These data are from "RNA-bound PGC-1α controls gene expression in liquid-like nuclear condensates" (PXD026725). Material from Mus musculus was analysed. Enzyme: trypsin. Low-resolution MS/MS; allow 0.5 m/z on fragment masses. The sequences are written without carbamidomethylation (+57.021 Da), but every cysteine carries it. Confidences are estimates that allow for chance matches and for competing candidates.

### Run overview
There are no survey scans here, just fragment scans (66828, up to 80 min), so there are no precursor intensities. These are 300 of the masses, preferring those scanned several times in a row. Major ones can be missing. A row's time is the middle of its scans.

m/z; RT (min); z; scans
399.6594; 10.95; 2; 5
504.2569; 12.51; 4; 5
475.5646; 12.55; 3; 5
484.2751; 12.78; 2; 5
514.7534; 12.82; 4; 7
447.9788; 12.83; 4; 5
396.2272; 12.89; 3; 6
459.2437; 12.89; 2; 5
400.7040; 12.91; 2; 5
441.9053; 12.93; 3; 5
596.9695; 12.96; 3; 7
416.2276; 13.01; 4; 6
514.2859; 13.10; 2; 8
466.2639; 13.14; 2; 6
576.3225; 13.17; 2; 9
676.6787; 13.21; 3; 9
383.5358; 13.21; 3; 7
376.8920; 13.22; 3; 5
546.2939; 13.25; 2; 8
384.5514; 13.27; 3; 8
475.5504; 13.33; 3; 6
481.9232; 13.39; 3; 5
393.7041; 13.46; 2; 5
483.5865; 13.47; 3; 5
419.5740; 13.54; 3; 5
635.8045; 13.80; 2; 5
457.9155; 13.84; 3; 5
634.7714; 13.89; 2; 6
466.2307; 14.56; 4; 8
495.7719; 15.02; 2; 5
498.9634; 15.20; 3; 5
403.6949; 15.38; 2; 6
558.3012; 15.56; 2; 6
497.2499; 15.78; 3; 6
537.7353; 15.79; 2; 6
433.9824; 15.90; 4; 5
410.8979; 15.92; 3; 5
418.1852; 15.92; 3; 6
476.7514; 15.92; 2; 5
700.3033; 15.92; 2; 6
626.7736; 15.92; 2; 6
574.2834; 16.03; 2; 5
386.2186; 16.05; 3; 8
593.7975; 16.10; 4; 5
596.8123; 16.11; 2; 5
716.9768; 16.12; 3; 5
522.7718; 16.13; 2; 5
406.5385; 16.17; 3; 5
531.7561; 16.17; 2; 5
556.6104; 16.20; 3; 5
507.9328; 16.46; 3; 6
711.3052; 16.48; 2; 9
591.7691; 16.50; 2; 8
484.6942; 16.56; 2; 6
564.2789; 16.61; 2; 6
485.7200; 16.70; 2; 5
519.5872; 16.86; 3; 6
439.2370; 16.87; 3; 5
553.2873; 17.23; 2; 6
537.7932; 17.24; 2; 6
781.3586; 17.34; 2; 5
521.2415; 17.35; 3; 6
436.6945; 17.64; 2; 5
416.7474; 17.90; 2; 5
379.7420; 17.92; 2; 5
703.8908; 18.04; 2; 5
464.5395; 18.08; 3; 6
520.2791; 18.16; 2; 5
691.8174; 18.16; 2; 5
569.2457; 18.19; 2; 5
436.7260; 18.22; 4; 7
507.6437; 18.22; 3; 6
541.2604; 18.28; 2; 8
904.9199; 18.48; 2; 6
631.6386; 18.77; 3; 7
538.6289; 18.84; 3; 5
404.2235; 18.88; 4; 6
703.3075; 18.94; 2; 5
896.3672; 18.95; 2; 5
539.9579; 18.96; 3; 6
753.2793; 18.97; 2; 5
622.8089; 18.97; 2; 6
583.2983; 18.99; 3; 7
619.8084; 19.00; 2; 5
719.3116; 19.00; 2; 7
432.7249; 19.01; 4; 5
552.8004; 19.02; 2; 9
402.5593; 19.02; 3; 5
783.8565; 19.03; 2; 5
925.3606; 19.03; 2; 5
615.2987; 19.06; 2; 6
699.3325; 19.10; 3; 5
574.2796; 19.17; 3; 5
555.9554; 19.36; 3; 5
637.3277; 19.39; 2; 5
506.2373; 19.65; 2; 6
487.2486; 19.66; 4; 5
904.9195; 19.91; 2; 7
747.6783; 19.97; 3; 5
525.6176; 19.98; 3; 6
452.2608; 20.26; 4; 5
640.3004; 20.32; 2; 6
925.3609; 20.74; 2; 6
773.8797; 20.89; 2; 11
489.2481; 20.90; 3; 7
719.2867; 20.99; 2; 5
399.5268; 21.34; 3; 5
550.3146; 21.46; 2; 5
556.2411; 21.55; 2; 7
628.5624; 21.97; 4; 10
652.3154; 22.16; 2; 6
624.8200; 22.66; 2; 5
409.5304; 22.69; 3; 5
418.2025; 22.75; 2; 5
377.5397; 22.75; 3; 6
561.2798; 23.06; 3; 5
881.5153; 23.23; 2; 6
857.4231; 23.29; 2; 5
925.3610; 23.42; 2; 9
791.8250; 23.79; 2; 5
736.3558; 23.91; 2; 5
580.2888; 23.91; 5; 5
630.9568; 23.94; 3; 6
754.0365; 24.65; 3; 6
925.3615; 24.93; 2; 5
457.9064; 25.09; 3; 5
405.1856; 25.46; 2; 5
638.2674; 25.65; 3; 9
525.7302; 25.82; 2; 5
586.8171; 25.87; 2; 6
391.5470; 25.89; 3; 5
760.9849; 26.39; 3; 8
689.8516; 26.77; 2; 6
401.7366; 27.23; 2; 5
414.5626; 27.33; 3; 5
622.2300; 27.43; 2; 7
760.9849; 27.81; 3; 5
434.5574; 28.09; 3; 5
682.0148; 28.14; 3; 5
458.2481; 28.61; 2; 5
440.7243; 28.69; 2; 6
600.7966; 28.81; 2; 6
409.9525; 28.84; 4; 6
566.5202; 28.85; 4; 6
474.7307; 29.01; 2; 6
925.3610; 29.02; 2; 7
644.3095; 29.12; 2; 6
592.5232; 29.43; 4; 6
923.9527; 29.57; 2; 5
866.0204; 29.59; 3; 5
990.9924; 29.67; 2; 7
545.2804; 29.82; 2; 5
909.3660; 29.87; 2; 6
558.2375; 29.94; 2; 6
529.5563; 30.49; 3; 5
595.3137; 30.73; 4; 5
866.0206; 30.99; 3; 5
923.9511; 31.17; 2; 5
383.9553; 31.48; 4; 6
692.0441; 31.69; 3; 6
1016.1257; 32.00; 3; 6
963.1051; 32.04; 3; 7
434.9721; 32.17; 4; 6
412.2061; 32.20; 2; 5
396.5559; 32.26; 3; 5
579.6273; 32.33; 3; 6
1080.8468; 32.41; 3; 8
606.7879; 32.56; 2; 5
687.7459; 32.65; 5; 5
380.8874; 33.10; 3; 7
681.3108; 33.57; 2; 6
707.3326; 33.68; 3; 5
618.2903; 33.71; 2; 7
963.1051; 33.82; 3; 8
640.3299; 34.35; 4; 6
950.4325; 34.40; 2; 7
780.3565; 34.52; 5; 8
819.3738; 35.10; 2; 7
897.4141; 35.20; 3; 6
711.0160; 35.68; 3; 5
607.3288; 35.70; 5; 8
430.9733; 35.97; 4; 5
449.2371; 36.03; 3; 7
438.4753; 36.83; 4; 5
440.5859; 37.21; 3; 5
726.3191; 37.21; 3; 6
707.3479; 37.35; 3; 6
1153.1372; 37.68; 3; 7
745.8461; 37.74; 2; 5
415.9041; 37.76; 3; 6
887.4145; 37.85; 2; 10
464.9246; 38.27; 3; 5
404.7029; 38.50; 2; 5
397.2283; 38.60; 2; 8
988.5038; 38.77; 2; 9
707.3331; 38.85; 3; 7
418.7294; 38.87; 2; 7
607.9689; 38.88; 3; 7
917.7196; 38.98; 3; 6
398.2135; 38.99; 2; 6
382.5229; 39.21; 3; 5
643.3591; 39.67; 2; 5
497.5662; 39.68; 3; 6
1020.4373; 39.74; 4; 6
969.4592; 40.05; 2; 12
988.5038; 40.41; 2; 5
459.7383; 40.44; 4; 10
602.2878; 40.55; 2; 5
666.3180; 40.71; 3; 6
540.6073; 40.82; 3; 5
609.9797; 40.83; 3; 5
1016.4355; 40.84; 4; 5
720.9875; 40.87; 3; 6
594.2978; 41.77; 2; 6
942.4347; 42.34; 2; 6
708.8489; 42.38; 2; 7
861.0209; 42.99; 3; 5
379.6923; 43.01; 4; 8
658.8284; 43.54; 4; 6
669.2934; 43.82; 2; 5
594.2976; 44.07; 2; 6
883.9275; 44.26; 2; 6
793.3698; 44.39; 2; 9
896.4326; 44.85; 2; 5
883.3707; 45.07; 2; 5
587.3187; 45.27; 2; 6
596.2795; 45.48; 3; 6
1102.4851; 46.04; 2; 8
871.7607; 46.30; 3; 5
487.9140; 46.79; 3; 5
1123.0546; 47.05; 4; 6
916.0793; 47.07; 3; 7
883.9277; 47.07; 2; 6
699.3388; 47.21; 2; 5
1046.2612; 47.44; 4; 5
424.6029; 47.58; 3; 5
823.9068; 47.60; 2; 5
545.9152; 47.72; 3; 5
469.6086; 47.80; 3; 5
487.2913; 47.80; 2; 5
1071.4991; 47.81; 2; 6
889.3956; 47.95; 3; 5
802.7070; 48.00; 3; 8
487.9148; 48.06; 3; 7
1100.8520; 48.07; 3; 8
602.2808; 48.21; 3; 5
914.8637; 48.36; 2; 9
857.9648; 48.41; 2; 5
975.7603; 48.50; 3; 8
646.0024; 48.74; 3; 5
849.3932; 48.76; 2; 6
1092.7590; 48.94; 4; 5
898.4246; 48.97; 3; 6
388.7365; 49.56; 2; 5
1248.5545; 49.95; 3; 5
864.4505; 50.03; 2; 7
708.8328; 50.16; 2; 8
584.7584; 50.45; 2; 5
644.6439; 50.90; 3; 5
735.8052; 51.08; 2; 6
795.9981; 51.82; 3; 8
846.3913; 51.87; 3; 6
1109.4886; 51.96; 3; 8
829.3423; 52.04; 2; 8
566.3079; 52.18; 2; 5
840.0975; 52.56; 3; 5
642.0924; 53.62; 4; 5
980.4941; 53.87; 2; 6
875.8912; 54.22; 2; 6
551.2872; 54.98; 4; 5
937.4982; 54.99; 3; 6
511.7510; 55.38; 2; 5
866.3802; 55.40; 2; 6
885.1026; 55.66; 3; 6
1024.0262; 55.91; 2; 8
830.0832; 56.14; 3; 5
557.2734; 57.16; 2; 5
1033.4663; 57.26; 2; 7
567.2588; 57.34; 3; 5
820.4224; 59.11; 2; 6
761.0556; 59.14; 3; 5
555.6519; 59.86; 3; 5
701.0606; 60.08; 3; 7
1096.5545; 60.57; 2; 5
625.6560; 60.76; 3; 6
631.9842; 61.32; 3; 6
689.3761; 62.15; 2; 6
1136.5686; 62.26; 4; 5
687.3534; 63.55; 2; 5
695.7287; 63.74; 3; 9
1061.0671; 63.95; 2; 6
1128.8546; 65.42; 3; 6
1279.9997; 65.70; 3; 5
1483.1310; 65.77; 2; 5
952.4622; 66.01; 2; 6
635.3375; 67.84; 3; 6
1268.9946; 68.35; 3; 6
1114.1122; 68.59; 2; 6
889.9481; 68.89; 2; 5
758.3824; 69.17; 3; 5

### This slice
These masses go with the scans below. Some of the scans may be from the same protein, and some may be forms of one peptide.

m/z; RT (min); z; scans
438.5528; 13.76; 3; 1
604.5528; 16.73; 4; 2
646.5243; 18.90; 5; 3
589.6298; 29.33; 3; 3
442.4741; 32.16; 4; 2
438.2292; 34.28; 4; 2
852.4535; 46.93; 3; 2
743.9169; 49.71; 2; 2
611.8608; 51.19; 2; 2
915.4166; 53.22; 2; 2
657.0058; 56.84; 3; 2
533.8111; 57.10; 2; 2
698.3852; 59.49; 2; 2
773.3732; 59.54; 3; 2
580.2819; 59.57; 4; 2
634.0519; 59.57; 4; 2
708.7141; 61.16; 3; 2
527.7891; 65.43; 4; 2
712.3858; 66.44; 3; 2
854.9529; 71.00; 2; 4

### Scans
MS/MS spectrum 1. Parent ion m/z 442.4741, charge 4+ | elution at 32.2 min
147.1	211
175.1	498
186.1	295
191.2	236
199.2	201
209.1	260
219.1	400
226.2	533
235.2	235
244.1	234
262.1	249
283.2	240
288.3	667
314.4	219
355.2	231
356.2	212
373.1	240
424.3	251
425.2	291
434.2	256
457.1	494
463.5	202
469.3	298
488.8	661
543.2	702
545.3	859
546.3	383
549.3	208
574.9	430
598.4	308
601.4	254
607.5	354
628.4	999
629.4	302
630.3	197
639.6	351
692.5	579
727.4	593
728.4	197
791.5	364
Fragment ions: y(1) = 175.1 | y(2) = 288.3 | y(5) = 545.3 | y(6) = 692.5 | y(7) = 791.5 | y(11)++ = 574.9 | y(12)++ = 639.6 | b(8)++ = 425.2 | b(5)-H2O = 601.4 | a(2) = 219.1 | b(9)++ or y(9)++ = 488.8 | y(5) 13C = 546.3
Match: VFDKEGN[+0.9840]GKVM[+15.9949]GAELR
Confidence: 90%

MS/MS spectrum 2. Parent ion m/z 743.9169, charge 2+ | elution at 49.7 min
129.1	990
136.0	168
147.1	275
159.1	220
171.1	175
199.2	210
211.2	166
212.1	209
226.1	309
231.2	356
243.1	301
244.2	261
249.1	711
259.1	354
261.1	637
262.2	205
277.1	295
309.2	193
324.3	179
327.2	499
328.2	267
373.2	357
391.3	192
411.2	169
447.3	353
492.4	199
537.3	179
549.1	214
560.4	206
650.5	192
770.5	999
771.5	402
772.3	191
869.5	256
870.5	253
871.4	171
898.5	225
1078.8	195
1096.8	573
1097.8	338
Fragment ions: y(1) = 147.1 | y(2) = 261.1 | y(4) = 447.3 | y(5) = 560.4 | y(7) = 770.5 | y(8) = 898.5 | y(10) = 1096.8 | y(10)++ = 549.1 | b(2) = 277.1 | b(3) = 391.3 | y(1)-H2O = 129.1 | y(2)-H2O = 243.1 | y(10)-H2O = 1078.8 | b(2)-H2O = 259.1 | b(3)-H2O = 373.2 | a(2) = 249.1 | y(7) 13C = 771.5 | y(10) 13C = 1097.8
Match: EFNPTKPLLSVNK
Confidence: 99%

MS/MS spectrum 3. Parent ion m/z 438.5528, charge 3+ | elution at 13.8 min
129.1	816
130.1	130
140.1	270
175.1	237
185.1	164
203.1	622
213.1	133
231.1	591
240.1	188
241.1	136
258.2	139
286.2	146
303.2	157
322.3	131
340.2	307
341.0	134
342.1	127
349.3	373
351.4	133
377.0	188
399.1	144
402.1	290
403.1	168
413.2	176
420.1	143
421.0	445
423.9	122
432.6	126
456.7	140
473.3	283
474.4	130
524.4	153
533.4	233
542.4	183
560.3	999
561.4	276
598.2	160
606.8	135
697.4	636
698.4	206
Fragment ions: y(1) = 175.1 | y(2) = 303.2 | y(4) = 473.3 | y(5) = 560.3 | y(6) = 697.4 | y(6)++ = 349.3 | y(7)++ = 413.2 | y(9)++ = 542.4 | y(10)++ = 606.8 | b(2) = 231.1 | b(7)++ = 421.0 | b(8)++ = 456.7 | y(2)-NH3 = 286.2 | b(2)-H2O = 213.1 | a(2) = 203.1 | p-H2O+++ = 432.6 | y(5) 13C = 561.4 | y(6) 13C = 698.4
Match: TEEEKHSAVQR
Confidence: 99%

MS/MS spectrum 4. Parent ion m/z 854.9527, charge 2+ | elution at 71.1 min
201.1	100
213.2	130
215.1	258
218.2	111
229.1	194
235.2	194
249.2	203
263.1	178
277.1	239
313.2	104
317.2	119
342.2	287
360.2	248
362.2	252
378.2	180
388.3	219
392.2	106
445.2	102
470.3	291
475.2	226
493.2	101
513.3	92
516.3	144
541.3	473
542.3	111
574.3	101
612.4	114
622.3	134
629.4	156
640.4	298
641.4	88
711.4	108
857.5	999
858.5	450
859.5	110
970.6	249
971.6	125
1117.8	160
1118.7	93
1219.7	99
Fragment ions: y(2) = 218.2 | y(3) = 317.2 | y(4) = 388.3 | y(5) = 516.3 | y(6) = 629.4 | y(8) = 857.5 | y(9) = 970.6 | y(10) = 1117.8 | b(2) = 215.1 | b(3) = 362.2 | y(2)-NH3 = 201.1 | y(6)-NH3 = 612.4 | b(5)-H2O = 574.3 | a(6) = 711.4 | y(8) 13C = 858.5 | y(9) 13C = 971.6 | y(10) 13C = 1118.7
Match: VDFETFLPMLQAVAK
Confidence: 99%

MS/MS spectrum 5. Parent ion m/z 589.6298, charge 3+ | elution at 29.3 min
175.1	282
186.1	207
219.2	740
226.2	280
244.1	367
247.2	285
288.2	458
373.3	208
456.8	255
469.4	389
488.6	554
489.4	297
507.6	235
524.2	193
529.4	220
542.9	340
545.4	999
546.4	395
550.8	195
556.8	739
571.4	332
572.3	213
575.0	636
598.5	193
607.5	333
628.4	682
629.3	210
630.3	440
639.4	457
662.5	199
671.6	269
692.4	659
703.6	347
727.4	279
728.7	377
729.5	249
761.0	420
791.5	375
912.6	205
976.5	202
The same neutral mass as scan 1, in a different charge state, but 3 min earlier. The peaks in common include scan 1's y(1), y(2), y(5), y(6), y(7), y(11)++ and y(12)++.
Fragment ions: y(1) = 175.1 | y(2) = 288.2 | y(5) = 545.4 | y(6) = 692.4 | y(7) = 791.5 | y(11)++ = 575.0 | y(12)++ = 639.4 | y(13)++ = 703.6 | y(13)+++ = 469.4 | y(14)++ = 761.0 | y(14)+++ = 507.6 | y(15)+++ = 556.8 | b(2) = 247.2 | b(10)-H2O++ = 529.4 | a(2) = 219.2 | b(9)++ or y(9)++ = 488.6 | y(9) or b(9) = 976.5
Match: VFDKEGN[+0.9840]GKVM[+15.9949]GAELR
Confidence: 90%

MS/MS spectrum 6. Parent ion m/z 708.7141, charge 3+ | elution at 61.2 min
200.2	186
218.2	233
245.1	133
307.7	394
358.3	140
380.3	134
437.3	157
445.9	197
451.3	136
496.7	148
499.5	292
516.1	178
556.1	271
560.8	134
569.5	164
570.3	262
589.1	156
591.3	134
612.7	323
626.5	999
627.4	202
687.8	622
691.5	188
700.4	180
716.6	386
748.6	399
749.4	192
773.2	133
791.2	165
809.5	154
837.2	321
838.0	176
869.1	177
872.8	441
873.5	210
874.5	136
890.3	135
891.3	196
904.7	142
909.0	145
Fragment ions: y(2) = 218.2 | b(5)++ = 307.7 | b(7) = 890.3 | b(7)++ = 445.9 | b(10)++ = 626.5 | b(12)++ = 748.6 | b(14)++ = 869.1 | b(15)++ = 904.7 | y(2)-H2O = 200.2
Match: SRRVDFETFLPM[+15.9949]LQAVAK
Confidence: 99%

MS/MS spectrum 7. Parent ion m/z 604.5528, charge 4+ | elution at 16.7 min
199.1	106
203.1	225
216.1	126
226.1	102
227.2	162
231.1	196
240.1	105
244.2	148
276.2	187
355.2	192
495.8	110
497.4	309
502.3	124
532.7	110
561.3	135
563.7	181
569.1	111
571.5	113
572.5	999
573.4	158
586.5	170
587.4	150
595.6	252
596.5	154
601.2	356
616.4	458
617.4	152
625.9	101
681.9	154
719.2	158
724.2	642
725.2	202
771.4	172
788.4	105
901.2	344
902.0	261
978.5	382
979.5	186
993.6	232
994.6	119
Fragment ions: y(2) = 276.2 | y(3)++ = 203.1 | y(4) = 502.3 | y(8) = 993.6 | y(8)++ = 497.4 | y(9)++ = 561.3 | y(10)++ = 625.9 | y(12)++ = 724.2 | y(13)++ = 788.4 | y(15)++ = 901.2 | y(15)+++ = 601.2 | y(18)+++ = 681.9 | b(2) = 244.2 | b(2)-H2O = 226.1 | b(2)-NH3 = 227.2 | b(3)-H2O = 355.2 | a(2) = 216.1 | y(8) 13C = 994.6
Match: NEENGAPEKPVEKPHEKPETR
Confidence: 99%

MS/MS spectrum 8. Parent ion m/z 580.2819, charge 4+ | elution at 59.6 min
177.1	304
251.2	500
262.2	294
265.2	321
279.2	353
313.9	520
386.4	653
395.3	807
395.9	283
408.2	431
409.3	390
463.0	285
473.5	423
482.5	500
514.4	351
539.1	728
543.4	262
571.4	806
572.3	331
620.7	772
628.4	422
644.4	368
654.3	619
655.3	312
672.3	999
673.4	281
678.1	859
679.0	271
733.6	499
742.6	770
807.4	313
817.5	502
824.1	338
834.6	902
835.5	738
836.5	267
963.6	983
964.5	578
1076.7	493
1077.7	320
Fragment ions: y(2) = 262.2 | y(3) = 409.3 | y(7) = 834.6 | y(8) = 963.6 | y(9) = 1076.7 | y(9)++ = 539.1 | y(10)++ = 620.7 | y(11)++ = 678.1 | y(12)++ = 742.6 | y(13)++ = 824.1 | b(3) = 386.4 | b(4) = 514.4 | b(5) = 571.4 | b(6) = 672.3 | b(6)-H2O = 654.3 | a(5) = 543.4 | b(5) 13C = 572.3 | b(6)-H2O 13C = 655.3 | b(6) 13C = 673.4 | y(9) 13C = 1077.7
Match: NRDQGTYEDYLEGLRVFDK
Confidence: 99%

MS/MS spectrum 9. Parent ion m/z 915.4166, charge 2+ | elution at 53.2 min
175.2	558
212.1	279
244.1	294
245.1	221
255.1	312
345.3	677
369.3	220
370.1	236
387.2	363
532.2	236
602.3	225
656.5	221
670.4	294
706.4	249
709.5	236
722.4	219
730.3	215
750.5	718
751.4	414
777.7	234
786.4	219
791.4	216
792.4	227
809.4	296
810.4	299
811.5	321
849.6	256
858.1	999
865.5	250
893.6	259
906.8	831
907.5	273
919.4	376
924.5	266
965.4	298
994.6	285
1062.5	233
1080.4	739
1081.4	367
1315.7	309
Fragment ions: y(1) = 175.2 | y(3) = 345.3 | y(6) = 750.5 | y(7) = 865.5 | y(8) = 994.6 | y(11) = 1315.7 | y(12)++ = 722.4 | y(14)++ = 858.1 | b(3) = 387.2 | b(8) = 965.4 | b(9) = 1080.4 | b(2)-NH3 = 255.1 | b(3)-H2O = 369.3 | b(3)-NH3 = 370.1 | b(9)-H2O = 1062.5 | a(2) = 244.1 | p-H2O++ = 906.8 | y(6) 13C = 751.4 | b(9) 13C = 1081.4
Match: N[+0.9840]RDQGTYEDYLEGLR
Confidence: 99%

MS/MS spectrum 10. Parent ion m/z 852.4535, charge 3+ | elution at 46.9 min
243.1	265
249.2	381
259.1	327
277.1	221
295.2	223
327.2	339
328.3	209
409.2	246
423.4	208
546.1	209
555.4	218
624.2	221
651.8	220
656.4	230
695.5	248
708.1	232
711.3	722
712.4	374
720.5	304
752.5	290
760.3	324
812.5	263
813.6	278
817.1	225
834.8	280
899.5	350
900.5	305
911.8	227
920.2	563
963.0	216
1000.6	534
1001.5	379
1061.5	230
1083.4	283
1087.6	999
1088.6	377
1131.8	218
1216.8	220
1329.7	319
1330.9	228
Compared with scan 2, the neutral mass is about 1068.52 Da heavier. Shared peaks include that scan's b(2). Moved by the same mass, divided by the ion's charge: that scan's y(2) to 1329.7 (y(13) here), y(10)++ to 1083.4 (y(21)++ here).
Fragment ions: y(7) = 711.3 | y(8) = 812.5 | y(9) = 899.5 | y(10) = 1000.6 | y(11) = 1087.6 | y(13) = 1329.7 | y(18)++ = 920.2 | y(21)++ = 1083.4 | b(2) = 277.1 | y(4)-NH3 = 409.2 | b(2)-H2O = 259.1 | a(2) = 249.2 | y(13)-H2O++ or y(19)+++ = 656.4 | b(18)-NH3++ or b(18)-H2O++ = 963.0 | y(7) 13C = 712.4 | y(10) 13C = 1001.5 | y(11) 13C = 1088.6 | y(13) 13C = 1330.9
Match: EFNPTKPLLSVNKSTSTPTSPGPR
Confidence: 90%

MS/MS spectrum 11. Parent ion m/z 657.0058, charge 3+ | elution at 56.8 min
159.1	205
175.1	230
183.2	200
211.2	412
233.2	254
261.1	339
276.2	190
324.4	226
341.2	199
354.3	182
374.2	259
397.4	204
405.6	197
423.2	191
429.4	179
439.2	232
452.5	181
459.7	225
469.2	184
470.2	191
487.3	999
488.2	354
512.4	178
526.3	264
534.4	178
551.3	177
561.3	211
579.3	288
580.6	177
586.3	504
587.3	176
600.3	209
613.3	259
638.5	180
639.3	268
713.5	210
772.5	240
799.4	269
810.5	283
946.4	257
Fragment ions: y(2) = 261.1 | y(4) = 487.3 | y(5) = 600.3 | y(6) = 713.5 | y(7) = 810.5 | y(9)++ = 512.4 | b(8) = 799.4 | b(9) = 946.4 | b(11)++ = 580.6 | b(6)-H2O = 613.3 | a(2) = 175.1 | y(4) 13C = 488.2
Match: DSENKGPAFVNPLIPENK
Confidence: 90%

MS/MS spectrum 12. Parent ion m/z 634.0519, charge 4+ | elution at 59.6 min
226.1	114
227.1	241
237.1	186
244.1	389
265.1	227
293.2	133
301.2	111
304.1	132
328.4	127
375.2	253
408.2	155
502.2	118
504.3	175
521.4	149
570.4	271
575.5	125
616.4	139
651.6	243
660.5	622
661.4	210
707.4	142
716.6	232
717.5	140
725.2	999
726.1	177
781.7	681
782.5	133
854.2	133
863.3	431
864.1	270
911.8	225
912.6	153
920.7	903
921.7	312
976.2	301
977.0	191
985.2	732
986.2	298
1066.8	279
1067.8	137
Fragment ions: y(4) = 375.2 | y(5) = 504.3 | y(10)++ = 575.5 | y(12)++ = 660.5 | y(13)++ = 725.2 | y(14)++ = 781.7 | y(14)+++ = 521.4 | y(15)++ = 863.3 | y(16)++ = 920.7 | y(17)++ = 985.2 | y(18)++ = 1066.8 | b(2) = 244.1 | b(3) = 301.2 | b(2)-H2O = 226.1 | b(2)-NH3 = 227.1
Match: DQGTYEDYLEGLRVFDKEGNGK
Confidence: 99%

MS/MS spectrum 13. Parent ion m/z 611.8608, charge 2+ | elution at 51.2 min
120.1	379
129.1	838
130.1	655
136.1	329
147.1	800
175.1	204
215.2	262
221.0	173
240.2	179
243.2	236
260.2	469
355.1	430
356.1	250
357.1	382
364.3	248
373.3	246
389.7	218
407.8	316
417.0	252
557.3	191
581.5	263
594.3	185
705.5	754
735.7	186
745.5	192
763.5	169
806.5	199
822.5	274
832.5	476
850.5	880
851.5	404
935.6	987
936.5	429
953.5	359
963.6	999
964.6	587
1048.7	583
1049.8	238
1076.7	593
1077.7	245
Fragment ions: y(1) = 147.1 | y(2) = 260.2 | y(3) = 373.3 | y(9) = 953.5 | b(7) = 763.5 | b(8) = 850.5 | b(9) = 963.6 | b(10) = 1076.7 | y(2)-NH3 = 243.2 | b(5)-H2O = 557.3 | b(7)-H2O = 745.5 | a(8) = 822.5 | a(1) or y(1)-H2O = 129.1 | imm. F = 120.1 | b(8) 13C = 851.5 | b(9) 13C = 964.6 | b(10) 13C = 1077.7
Match: RIAFSTSSLLK
Confidence: 90%

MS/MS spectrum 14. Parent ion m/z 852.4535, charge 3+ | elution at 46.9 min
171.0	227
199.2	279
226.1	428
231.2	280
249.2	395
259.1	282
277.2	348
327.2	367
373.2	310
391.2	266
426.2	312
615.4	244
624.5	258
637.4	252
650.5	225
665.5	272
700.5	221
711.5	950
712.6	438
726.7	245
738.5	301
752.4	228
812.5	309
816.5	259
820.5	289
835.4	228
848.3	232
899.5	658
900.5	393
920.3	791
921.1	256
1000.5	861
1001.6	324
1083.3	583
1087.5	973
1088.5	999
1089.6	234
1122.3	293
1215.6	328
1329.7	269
Same precursor as scan 10 and at about the same time. Recurring here: that scan's y(7), y(8), y(9), y(10), y(11), y(13), y(18)++ and y(21)++.
Fragment ions: y(4) = 426.2 | y(7) = 711.5 | y(8) = 812.5 | y(9) = 899.5 | y(10) = 1000.5 | y(11) = 1087.5 | y(12) = 1215.6 | y(13) = 1329.7 | y(13)++ = 665.5 | y(18)++ = 920.3 | y(21)++ = 1083.3 | b(2) = 277.2 | b(3) = 391.2 | b(2)-H2O = 259.1 | b(3)-H2O = 373.2 | a(2) = 249.2 | y(7) 13C = 712.6 | y(9) 13C = 900.5 | y(10) 13C = 1001.6
Match: EFNPTKPLLSVNKSTSTPTSPGPR
Confidence: 90%

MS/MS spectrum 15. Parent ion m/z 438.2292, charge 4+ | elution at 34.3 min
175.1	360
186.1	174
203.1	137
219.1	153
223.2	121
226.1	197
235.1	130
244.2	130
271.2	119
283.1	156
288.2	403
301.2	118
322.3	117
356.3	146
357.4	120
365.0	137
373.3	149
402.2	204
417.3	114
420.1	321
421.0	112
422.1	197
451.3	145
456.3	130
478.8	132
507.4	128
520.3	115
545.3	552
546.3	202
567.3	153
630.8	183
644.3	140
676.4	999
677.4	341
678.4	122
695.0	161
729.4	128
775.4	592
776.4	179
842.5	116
Relative to scan 1, this peptide measures about 16.98 Da lighter. Shared peaks include that scan's y(1), y(2) and y(5). Moved by the same mass, divided by the ion's charge: scan 1's y(12)++ to 630.8.
Fragment ions: y(1) = 175.1 | y(2) = 288.2 | y(3) = 417.3 | y(5) = 545.3 | y(7) = 775.4 | y(12)++ = 630.8 | y(13)++ = 695.0 | y(2)-NH3 = 271.2 | a(2) = 219.1 | y(6) or b(6) = 676.4 | y(5) 13C = 546.3 | y(7) 13C = 776.4
Match: VFDKEGNGKVMGAELR
Confidence: 99%

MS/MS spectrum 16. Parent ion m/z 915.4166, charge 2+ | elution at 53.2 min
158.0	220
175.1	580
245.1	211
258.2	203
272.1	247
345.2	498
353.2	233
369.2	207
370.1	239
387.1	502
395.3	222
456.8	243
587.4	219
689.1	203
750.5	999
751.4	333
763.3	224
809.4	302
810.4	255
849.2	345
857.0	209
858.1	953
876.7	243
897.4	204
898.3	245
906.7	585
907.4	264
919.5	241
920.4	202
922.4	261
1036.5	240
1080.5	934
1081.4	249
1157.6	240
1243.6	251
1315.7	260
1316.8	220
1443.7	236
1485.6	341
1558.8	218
Same precursor as scan 9 and at about the same time. Shared peaks include scan 9's b(3), b(9), y(1), y(3), y(6), y(11) and y(14)++.
Fragment ions: y(1) = 175.1 | y(3) = 345.2 | y(5) = 587.4 | y(6) = 750.5 | y(9) = 1157.6 | y(11) = 1315.7 | y(12) = 1443.7 | y(13) = 1558.8 | y(14)++ = 858.1 | b(2) = 272.1 | b(3) = 387.1 | b(9) = 1080.5 | b(10) = 1243.6 | b(12) = 1485.6 | y(1)-NH3 = 158.0 | y(14)-H2O++ = 849.2 | b(3)-H2O = 369.2 | b(3)-NH3 = 370.1 | p-H2O++ = 906.7 | p-NH3++ = 907.4 | y(6) 13C = 751.4 | b(9) 13C = 1081.4 | y(11) 13C = 1316.8
Match: N[+0.9840]RDQGTYEDYLEGLR
Confidence: 99%

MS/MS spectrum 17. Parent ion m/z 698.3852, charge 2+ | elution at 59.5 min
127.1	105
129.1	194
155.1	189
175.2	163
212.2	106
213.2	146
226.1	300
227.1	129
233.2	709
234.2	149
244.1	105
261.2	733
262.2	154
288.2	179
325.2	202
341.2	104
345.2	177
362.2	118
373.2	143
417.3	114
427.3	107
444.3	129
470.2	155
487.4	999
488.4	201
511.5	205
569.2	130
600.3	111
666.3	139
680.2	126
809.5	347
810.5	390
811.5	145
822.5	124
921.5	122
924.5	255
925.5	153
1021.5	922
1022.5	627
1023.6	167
Compared with scan 11, this peptide measures about 573.24 Da lighter. The peaks in common include scan 11's y(2), y(4), y(5) and y(7). Moved by the same mass: that scan's b(8) to 226.1 (b(3) here), b(9) to 373.2 (b(4) here).
Fragment ions: y(2) = 261.2 | y(4) = 487.4 | y(5) = 600.3 | y(7) = 810.5 | y(8) = 924.5 | y(9) = 1023.6 | b(2) = 155.1 | b(3) = 226.1 | b(4) = 373.2 | y(1)-H2O = 129.1 | y(2)-NH3 = 244.1 | y(4)-NH3 = 470.2 | b(7)-NH3 = 666.3 | a(2) = 127.1 | a(4) = 345.2 | a(5) = 444.3 | y(4) 13C = 488.4 | y(7) 13C = 811.5 | y(8) 13C = 925.5
Match: GPAFVNPLIPENK
Confidence: 99%

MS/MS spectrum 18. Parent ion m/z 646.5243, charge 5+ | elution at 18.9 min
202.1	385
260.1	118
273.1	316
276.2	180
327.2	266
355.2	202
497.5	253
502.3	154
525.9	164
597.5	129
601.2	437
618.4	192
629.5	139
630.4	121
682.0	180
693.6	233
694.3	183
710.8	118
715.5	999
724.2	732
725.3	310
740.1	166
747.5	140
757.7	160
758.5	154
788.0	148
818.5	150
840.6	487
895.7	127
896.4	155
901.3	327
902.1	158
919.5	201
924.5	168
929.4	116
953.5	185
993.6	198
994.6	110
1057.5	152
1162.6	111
Fragment ions: y(2) = 276.2 | y(4) = 502.3 | y(5) = 630.4 | y(7) = 896.4 | y(8) = 993.6 | y(8)++ = 497.5 | y(12)++ = 724.2 | y(13)++ = 788.0 | y(15)++ = 901.3 | y(15)+++ = 601.2 | y(18)+++ = 682.0 | y(24)+++ = 924.5 | y(25)+++ = 953.5 | b(2) = 202.1 | b(3) = 273.1 | b(4)-NH3 = 355.2 | y(8) 13C = 994.6
Match: SNAVSPTRNEEN[+0.9840]GAPEKPVEKPHEKPETR
Confidence: 50%
Other possibilities: SNAVSPTRN[+0.9840]EENGAPEKPVEKPHEKPETR (prob. 40%)

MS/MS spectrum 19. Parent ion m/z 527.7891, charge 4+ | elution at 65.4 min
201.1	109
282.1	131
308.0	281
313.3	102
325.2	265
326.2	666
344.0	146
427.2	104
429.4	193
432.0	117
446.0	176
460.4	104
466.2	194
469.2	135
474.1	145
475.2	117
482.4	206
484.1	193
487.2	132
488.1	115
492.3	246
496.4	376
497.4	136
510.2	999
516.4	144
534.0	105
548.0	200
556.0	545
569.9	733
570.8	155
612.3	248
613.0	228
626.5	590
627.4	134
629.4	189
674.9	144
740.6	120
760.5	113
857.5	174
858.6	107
Relative to scan 6, this peptide measures about 15.99 Da lighter. Shared peaks include scan 6's b(5)++, b(7)++ and b(10)++. Moved by the same mass, divided by the ion's charge: scan 6's b(12)++ to 740.6.
Fragment ions: y(5) = 516.4 | y(6) = 629.4 | y(7) = 760.5 | y(8) = 857.5 | y(8)++ = 429.4 | b(5)++ = 308.0 | b(7)++ = 446.0 | b(8)++ = 496.4 | b(9)++ = 569.9 | b(10)++ = 626.5 | b(12)++ = 740.6 | y(6)-NH3 = 612.3 | b(4)-NH3 = 482.4 | y(8) 13C = 858.6
Match: SRRVDFETFLPMLQAVAK
Confidence: 90%

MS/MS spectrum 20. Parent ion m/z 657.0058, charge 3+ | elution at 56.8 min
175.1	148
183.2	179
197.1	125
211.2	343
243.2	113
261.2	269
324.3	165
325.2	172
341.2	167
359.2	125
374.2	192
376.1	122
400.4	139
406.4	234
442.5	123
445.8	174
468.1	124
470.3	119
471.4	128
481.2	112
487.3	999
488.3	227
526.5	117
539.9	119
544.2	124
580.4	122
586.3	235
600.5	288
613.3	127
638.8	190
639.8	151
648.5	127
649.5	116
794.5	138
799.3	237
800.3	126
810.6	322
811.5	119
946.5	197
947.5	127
The same precursor as scan 11 and at about the same time. Shared peaks include that scan's b(8), b(9), b(11)++, y(2), y(4), y(5) and y(7).
Fragment ions: y(2) = 261.2 | y(4) = 487.3 | y(5) = 600.5 | y(7) = 810.6 | y(10)++ = 586.3 | b(8) = 799.3 | b(8)++ = 400.4 | b(9) = 946.5 | b(11)++ = 580.4 | y(2)-H2O = 243.2 | y(4)-NH3 = 470.3 | a(2) = 175.1 | y(4) 13C = 488.3 | b(8) 13C = 800.3 | y(7) 13C = 811.5 | b(9) 13C = 947.5
Match: DSENKGPAFVNPLIPENK
Confidence: 90%

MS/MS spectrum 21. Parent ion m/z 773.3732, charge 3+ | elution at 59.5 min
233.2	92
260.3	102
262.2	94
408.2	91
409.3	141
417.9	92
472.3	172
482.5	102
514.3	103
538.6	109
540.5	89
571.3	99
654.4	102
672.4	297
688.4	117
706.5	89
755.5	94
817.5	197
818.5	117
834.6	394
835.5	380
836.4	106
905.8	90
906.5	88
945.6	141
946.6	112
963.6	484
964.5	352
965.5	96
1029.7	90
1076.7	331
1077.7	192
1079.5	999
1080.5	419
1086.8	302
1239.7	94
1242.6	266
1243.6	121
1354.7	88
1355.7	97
The same neutral mass as scan 8, in a different charge state and at about the same time. Recurring here: that scan's b(4), b(5), b(6), y(2), y(3), y(7), y(8) and y(9).
Fragment ions: y(2) = 262.2 | y(3) = 409.3 | y(7) = 834.6 | y(7)++ = 417.9 | y(8) = 963.6 | y(8)++ = 482.5 | y(9) = 1076.7 | y(10) = 1239.7 | y(11) = 1354.7 | b(4) = 514.3 | b(5) = 571.3 | b(6) = 672.4 | b(9) = 1079.5 | b(9)++ = 540.5 | b(10) = 1242.6 | b(11) = 1355.7 | b(15)++ = 905.8 | b(18)++ = 1086.8 | y(7)-NH3 = 817.5 | y(8)-H2O = 945.6 | b(6)-H2O = 654.4 | y(7)-NH3 13C = 818.5 | y(9) 13C = 1077.7 | b(9) 13C = 1080.5 | b(10) 13C = 1243.6
Match: NRDQGTYEDYLEGLRVFDK
Confidence: 98%

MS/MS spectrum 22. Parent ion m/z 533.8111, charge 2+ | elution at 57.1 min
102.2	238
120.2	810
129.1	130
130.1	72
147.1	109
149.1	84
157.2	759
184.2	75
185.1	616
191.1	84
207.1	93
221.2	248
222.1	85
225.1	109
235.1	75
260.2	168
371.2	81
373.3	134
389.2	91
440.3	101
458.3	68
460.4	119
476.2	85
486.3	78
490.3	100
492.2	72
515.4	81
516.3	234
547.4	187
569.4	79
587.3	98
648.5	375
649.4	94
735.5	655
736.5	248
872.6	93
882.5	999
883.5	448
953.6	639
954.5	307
Relative to scan 13, this peptide measures about 156.10 Da lighter. Recurring here: scan 13's y(1), y(2), y(3) and y(9).
Fragment ions: y(1) = 147.1 | y(2) = 260.2 | y(3) = 373.3 | y(4) = 460.4 | y(5) = 547.4 | y(6) = 648.5 | y(7) = 735.5 | y(8) = 882.5 | y(9) = 953.6 | b(2) = 185.1 | y(1)-H2O = 129.1 | a(2) = 157.2 | a(5) = 492.2 | imm. F = 120.2 | y(6) 13C = 649.4 | y(7) 13C = 736.5 | y(8) 13C = 883.5 | y(9) 13C = 954.5
Match: IAFSTSSLLK
Confidence: 99%

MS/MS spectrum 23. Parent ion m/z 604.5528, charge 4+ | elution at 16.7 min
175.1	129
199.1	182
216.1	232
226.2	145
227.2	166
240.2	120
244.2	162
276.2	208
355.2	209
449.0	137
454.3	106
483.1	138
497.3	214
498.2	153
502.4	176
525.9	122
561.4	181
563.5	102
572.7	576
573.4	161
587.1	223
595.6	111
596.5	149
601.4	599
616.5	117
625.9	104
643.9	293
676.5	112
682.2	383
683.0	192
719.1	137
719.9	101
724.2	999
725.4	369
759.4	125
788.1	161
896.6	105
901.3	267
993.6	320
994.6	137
Same precursor as scan 7 and at about the same time. Recurring here: that scan's y(8), y(8)++, y(9)++, y(10)++, y(12)++, y(13)++, y(15)++ and y(15)+++.
Fragment ions: y(1) = 175.1 | y(2) = 276.2 | y(4) = 502.4 | y(6) = 759.4 | y(7) = 896.6 | y(7)++ = 449.0 | y(8) = 993.6 | y(8)++ = 497.3 | y(9)++ = 561.4 | y(10)++ = 625.9 | y(12)++ = 724.2 | y(12)+++ = 483.1 | y(13)++ = 788.1 | y(15)++ = 901.3 | y(15)+++ = 601.4 | y(17)+++ = 643.9 | b(2) = 244.2 | b(2)-H2O = 226.2 | b(2)-NH3 = 227.2 | b(3)-H2O = 355.2 | a(2) = 216.1 | y(8) 13C = 994.6
Match: NEENGAPEKPVEKPHEKPETR
Confidence: 99%

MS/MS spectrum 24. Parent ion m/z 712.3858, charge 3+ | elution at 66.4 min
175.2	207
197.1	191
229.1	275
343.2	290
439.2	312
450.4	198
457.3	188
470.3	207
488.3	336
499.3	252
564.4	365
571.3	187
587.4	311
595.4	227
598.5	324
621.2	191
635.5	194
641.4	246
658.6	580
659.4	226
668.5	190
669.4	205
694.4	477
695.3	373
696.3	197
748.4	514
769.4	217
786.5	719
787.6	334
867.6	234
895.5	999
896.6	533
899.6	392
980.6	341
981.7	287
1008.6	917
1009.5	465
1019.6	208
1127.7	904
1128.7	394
Fragment ions: y(1) = 175.2 | y(4) = 488.3 | y(5) = 587.4 | y(6) = 658.6 | y(7) = 786.5 | y(8) = 899.6 | y(8)++ = 450.4 | y(10) = 1127.7 | y(10)++ = 564.4 | y(11)++ = 621.2 | y(12)++ = 694.4 | b(6) = 748.4 | b(7) = 895.5 | b(8) = 1008.6 | y(4)-H2O = 470.3 | y(6)-NH3 = 641.4 | y(7)-NH3 = 769.4 | a(3) = 343.2 | a(7) = 867.6 | y(7) 13C = 787.6 | b(7) 13C = 896.6 | b(8) 13C = 1009.5 | y(10) 13C = 1128.7
Match: RVDFETFLPMLQAVAKNR
Confidence: 99%

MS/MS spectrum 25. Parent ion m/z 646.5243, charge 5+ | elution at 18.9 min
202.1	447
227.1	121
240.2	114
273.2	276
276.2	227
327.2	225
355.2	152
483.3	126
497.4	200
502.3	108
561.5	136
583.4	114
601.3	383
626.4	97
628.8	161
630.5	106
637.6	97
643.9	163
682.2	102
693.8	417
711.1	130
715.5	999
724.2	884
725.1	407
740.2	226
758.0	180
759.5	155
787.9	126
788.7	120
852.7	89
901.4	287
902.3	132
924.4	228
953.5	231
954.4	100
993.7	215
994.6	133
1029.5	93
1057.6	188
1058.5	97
Fragment ions: y(2) = 276.2 | y(4) = 502.3 | y(5) = 630.5 | y(6) = 759.5 | y(8) = 993.7 | y(8)++ = 497.4 | y(9)++ = 561.5 | y(12)++ = 724.2 | y(14)++ = 852.7 | y(15)++ = 901.4 | y(15)+++ = 601.3 | y(17)+++ = 643.9 | y(18)+++ = 682.2 | y(24)+++ = 924.4 | y(25)+++ = 953.5 | b(2) = 202.1 | b(3) = 273.2 | b(4)-NH3 = 355.2 | y(8) 13C = 994.6
Match: SNAVSPTRNEEN[+0.9840]GAPEKPVEKPHEKPETR
Confidence: 35%
Other possibilities: SNAVSPTRN[+0.9840]EENGAPEKPVEKPHEKPETR (prob. 25%)

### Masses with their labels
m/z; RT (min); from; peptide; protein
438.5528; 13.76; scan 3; TEEEKHSAVQR; Atxn2l
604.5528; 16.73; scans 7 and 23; NEENGAPEKPVEKPHEKPETR; Larp4
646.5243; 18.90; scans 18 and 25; SNAVSPTRNEEN[+0.9840]GAPEKPVEKPHEKPETR (site uncertain); Larp4
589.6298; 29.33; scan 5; VFDKEGN[+0.9840]GKVM[+15.9949]GAELR; Myl6b
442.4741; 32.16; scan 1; VFDKEGN[+0.9840]GKVM[+15.9949]GAELR; Myl6b
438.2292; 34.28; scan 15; VFDKEGNGKVMGAELR; Myl6b
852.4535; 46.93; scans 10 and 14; EFNPTKPLLSVNKSTSTPTSPGPR; Atxn2l
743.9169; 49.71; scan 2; EFNPTKPLLSVNK; Atxn2l
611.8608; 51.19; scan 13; RIAFSTSSLLK; Acot9 (or a close relative)
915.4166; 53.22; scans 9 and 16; N[+0.9840]RDQGTYEDYLEGLR; Myl6b
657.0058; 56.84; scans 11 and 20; DSENKGPAFVNPLIPENK; Acot9
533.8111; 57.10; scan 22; IAFSTSSLLK; Acot9 (or a close relative)
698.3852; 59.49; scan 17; GPAFVNPLIPENK; Acot9
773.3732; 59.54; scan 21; NRDQGTYEDYLEGLRVFDK; Myl6b
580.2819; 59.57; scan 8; NRDQGTYEDYLEGLRVFDK; Myl6b
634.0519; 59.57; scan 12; DQGTYEDYLEGLRVFDKEGNGK; Myl6b
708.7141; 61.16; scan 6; SRRVDFETFLPM[+15.9949]LQAVAK; Myl6b
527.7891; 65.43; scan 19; SRRVDFETFLPMLQAVAK; Myl6b
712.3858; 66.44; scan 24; RVDFETFLPMLQAVAKNR; Myl6b
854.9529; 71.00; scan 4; VDFETFLPMLQAVAK; Myl6b

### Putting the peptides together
- Scans 1, 4, 5, 6, 8, 9, 12, 15, 16, 19, 21 and 24: 7 peptides of Myosin light chain 6B (Myl6b, Q8CI43). These scans cover residues 118-166 of its 207 residues.
- Scans 2, 3, 10 and 14: 3 peptides of Ataxin-2-like protein (Atxn2l, Q7TQH0). These scans cover residues 320-330 and 668-691 of its 1049 residues.
- Scans 7, 18 and 23: 2 peptides of La-related protein 4 (Larp4, Q8BWW4). These scans cover residues 638-666 of its 719 residues. Scan 25 may belong here too.
- Scans 11, 13, 17, 20 and 22: 4 peptides of Acyl-coenzyme A thioesterase 9, mitochondrial (Acot9, Q9R0X4). These scans cover residues 207-224 and 240-250 of its 439 residues. 2 of the peptides could also come from a close relative.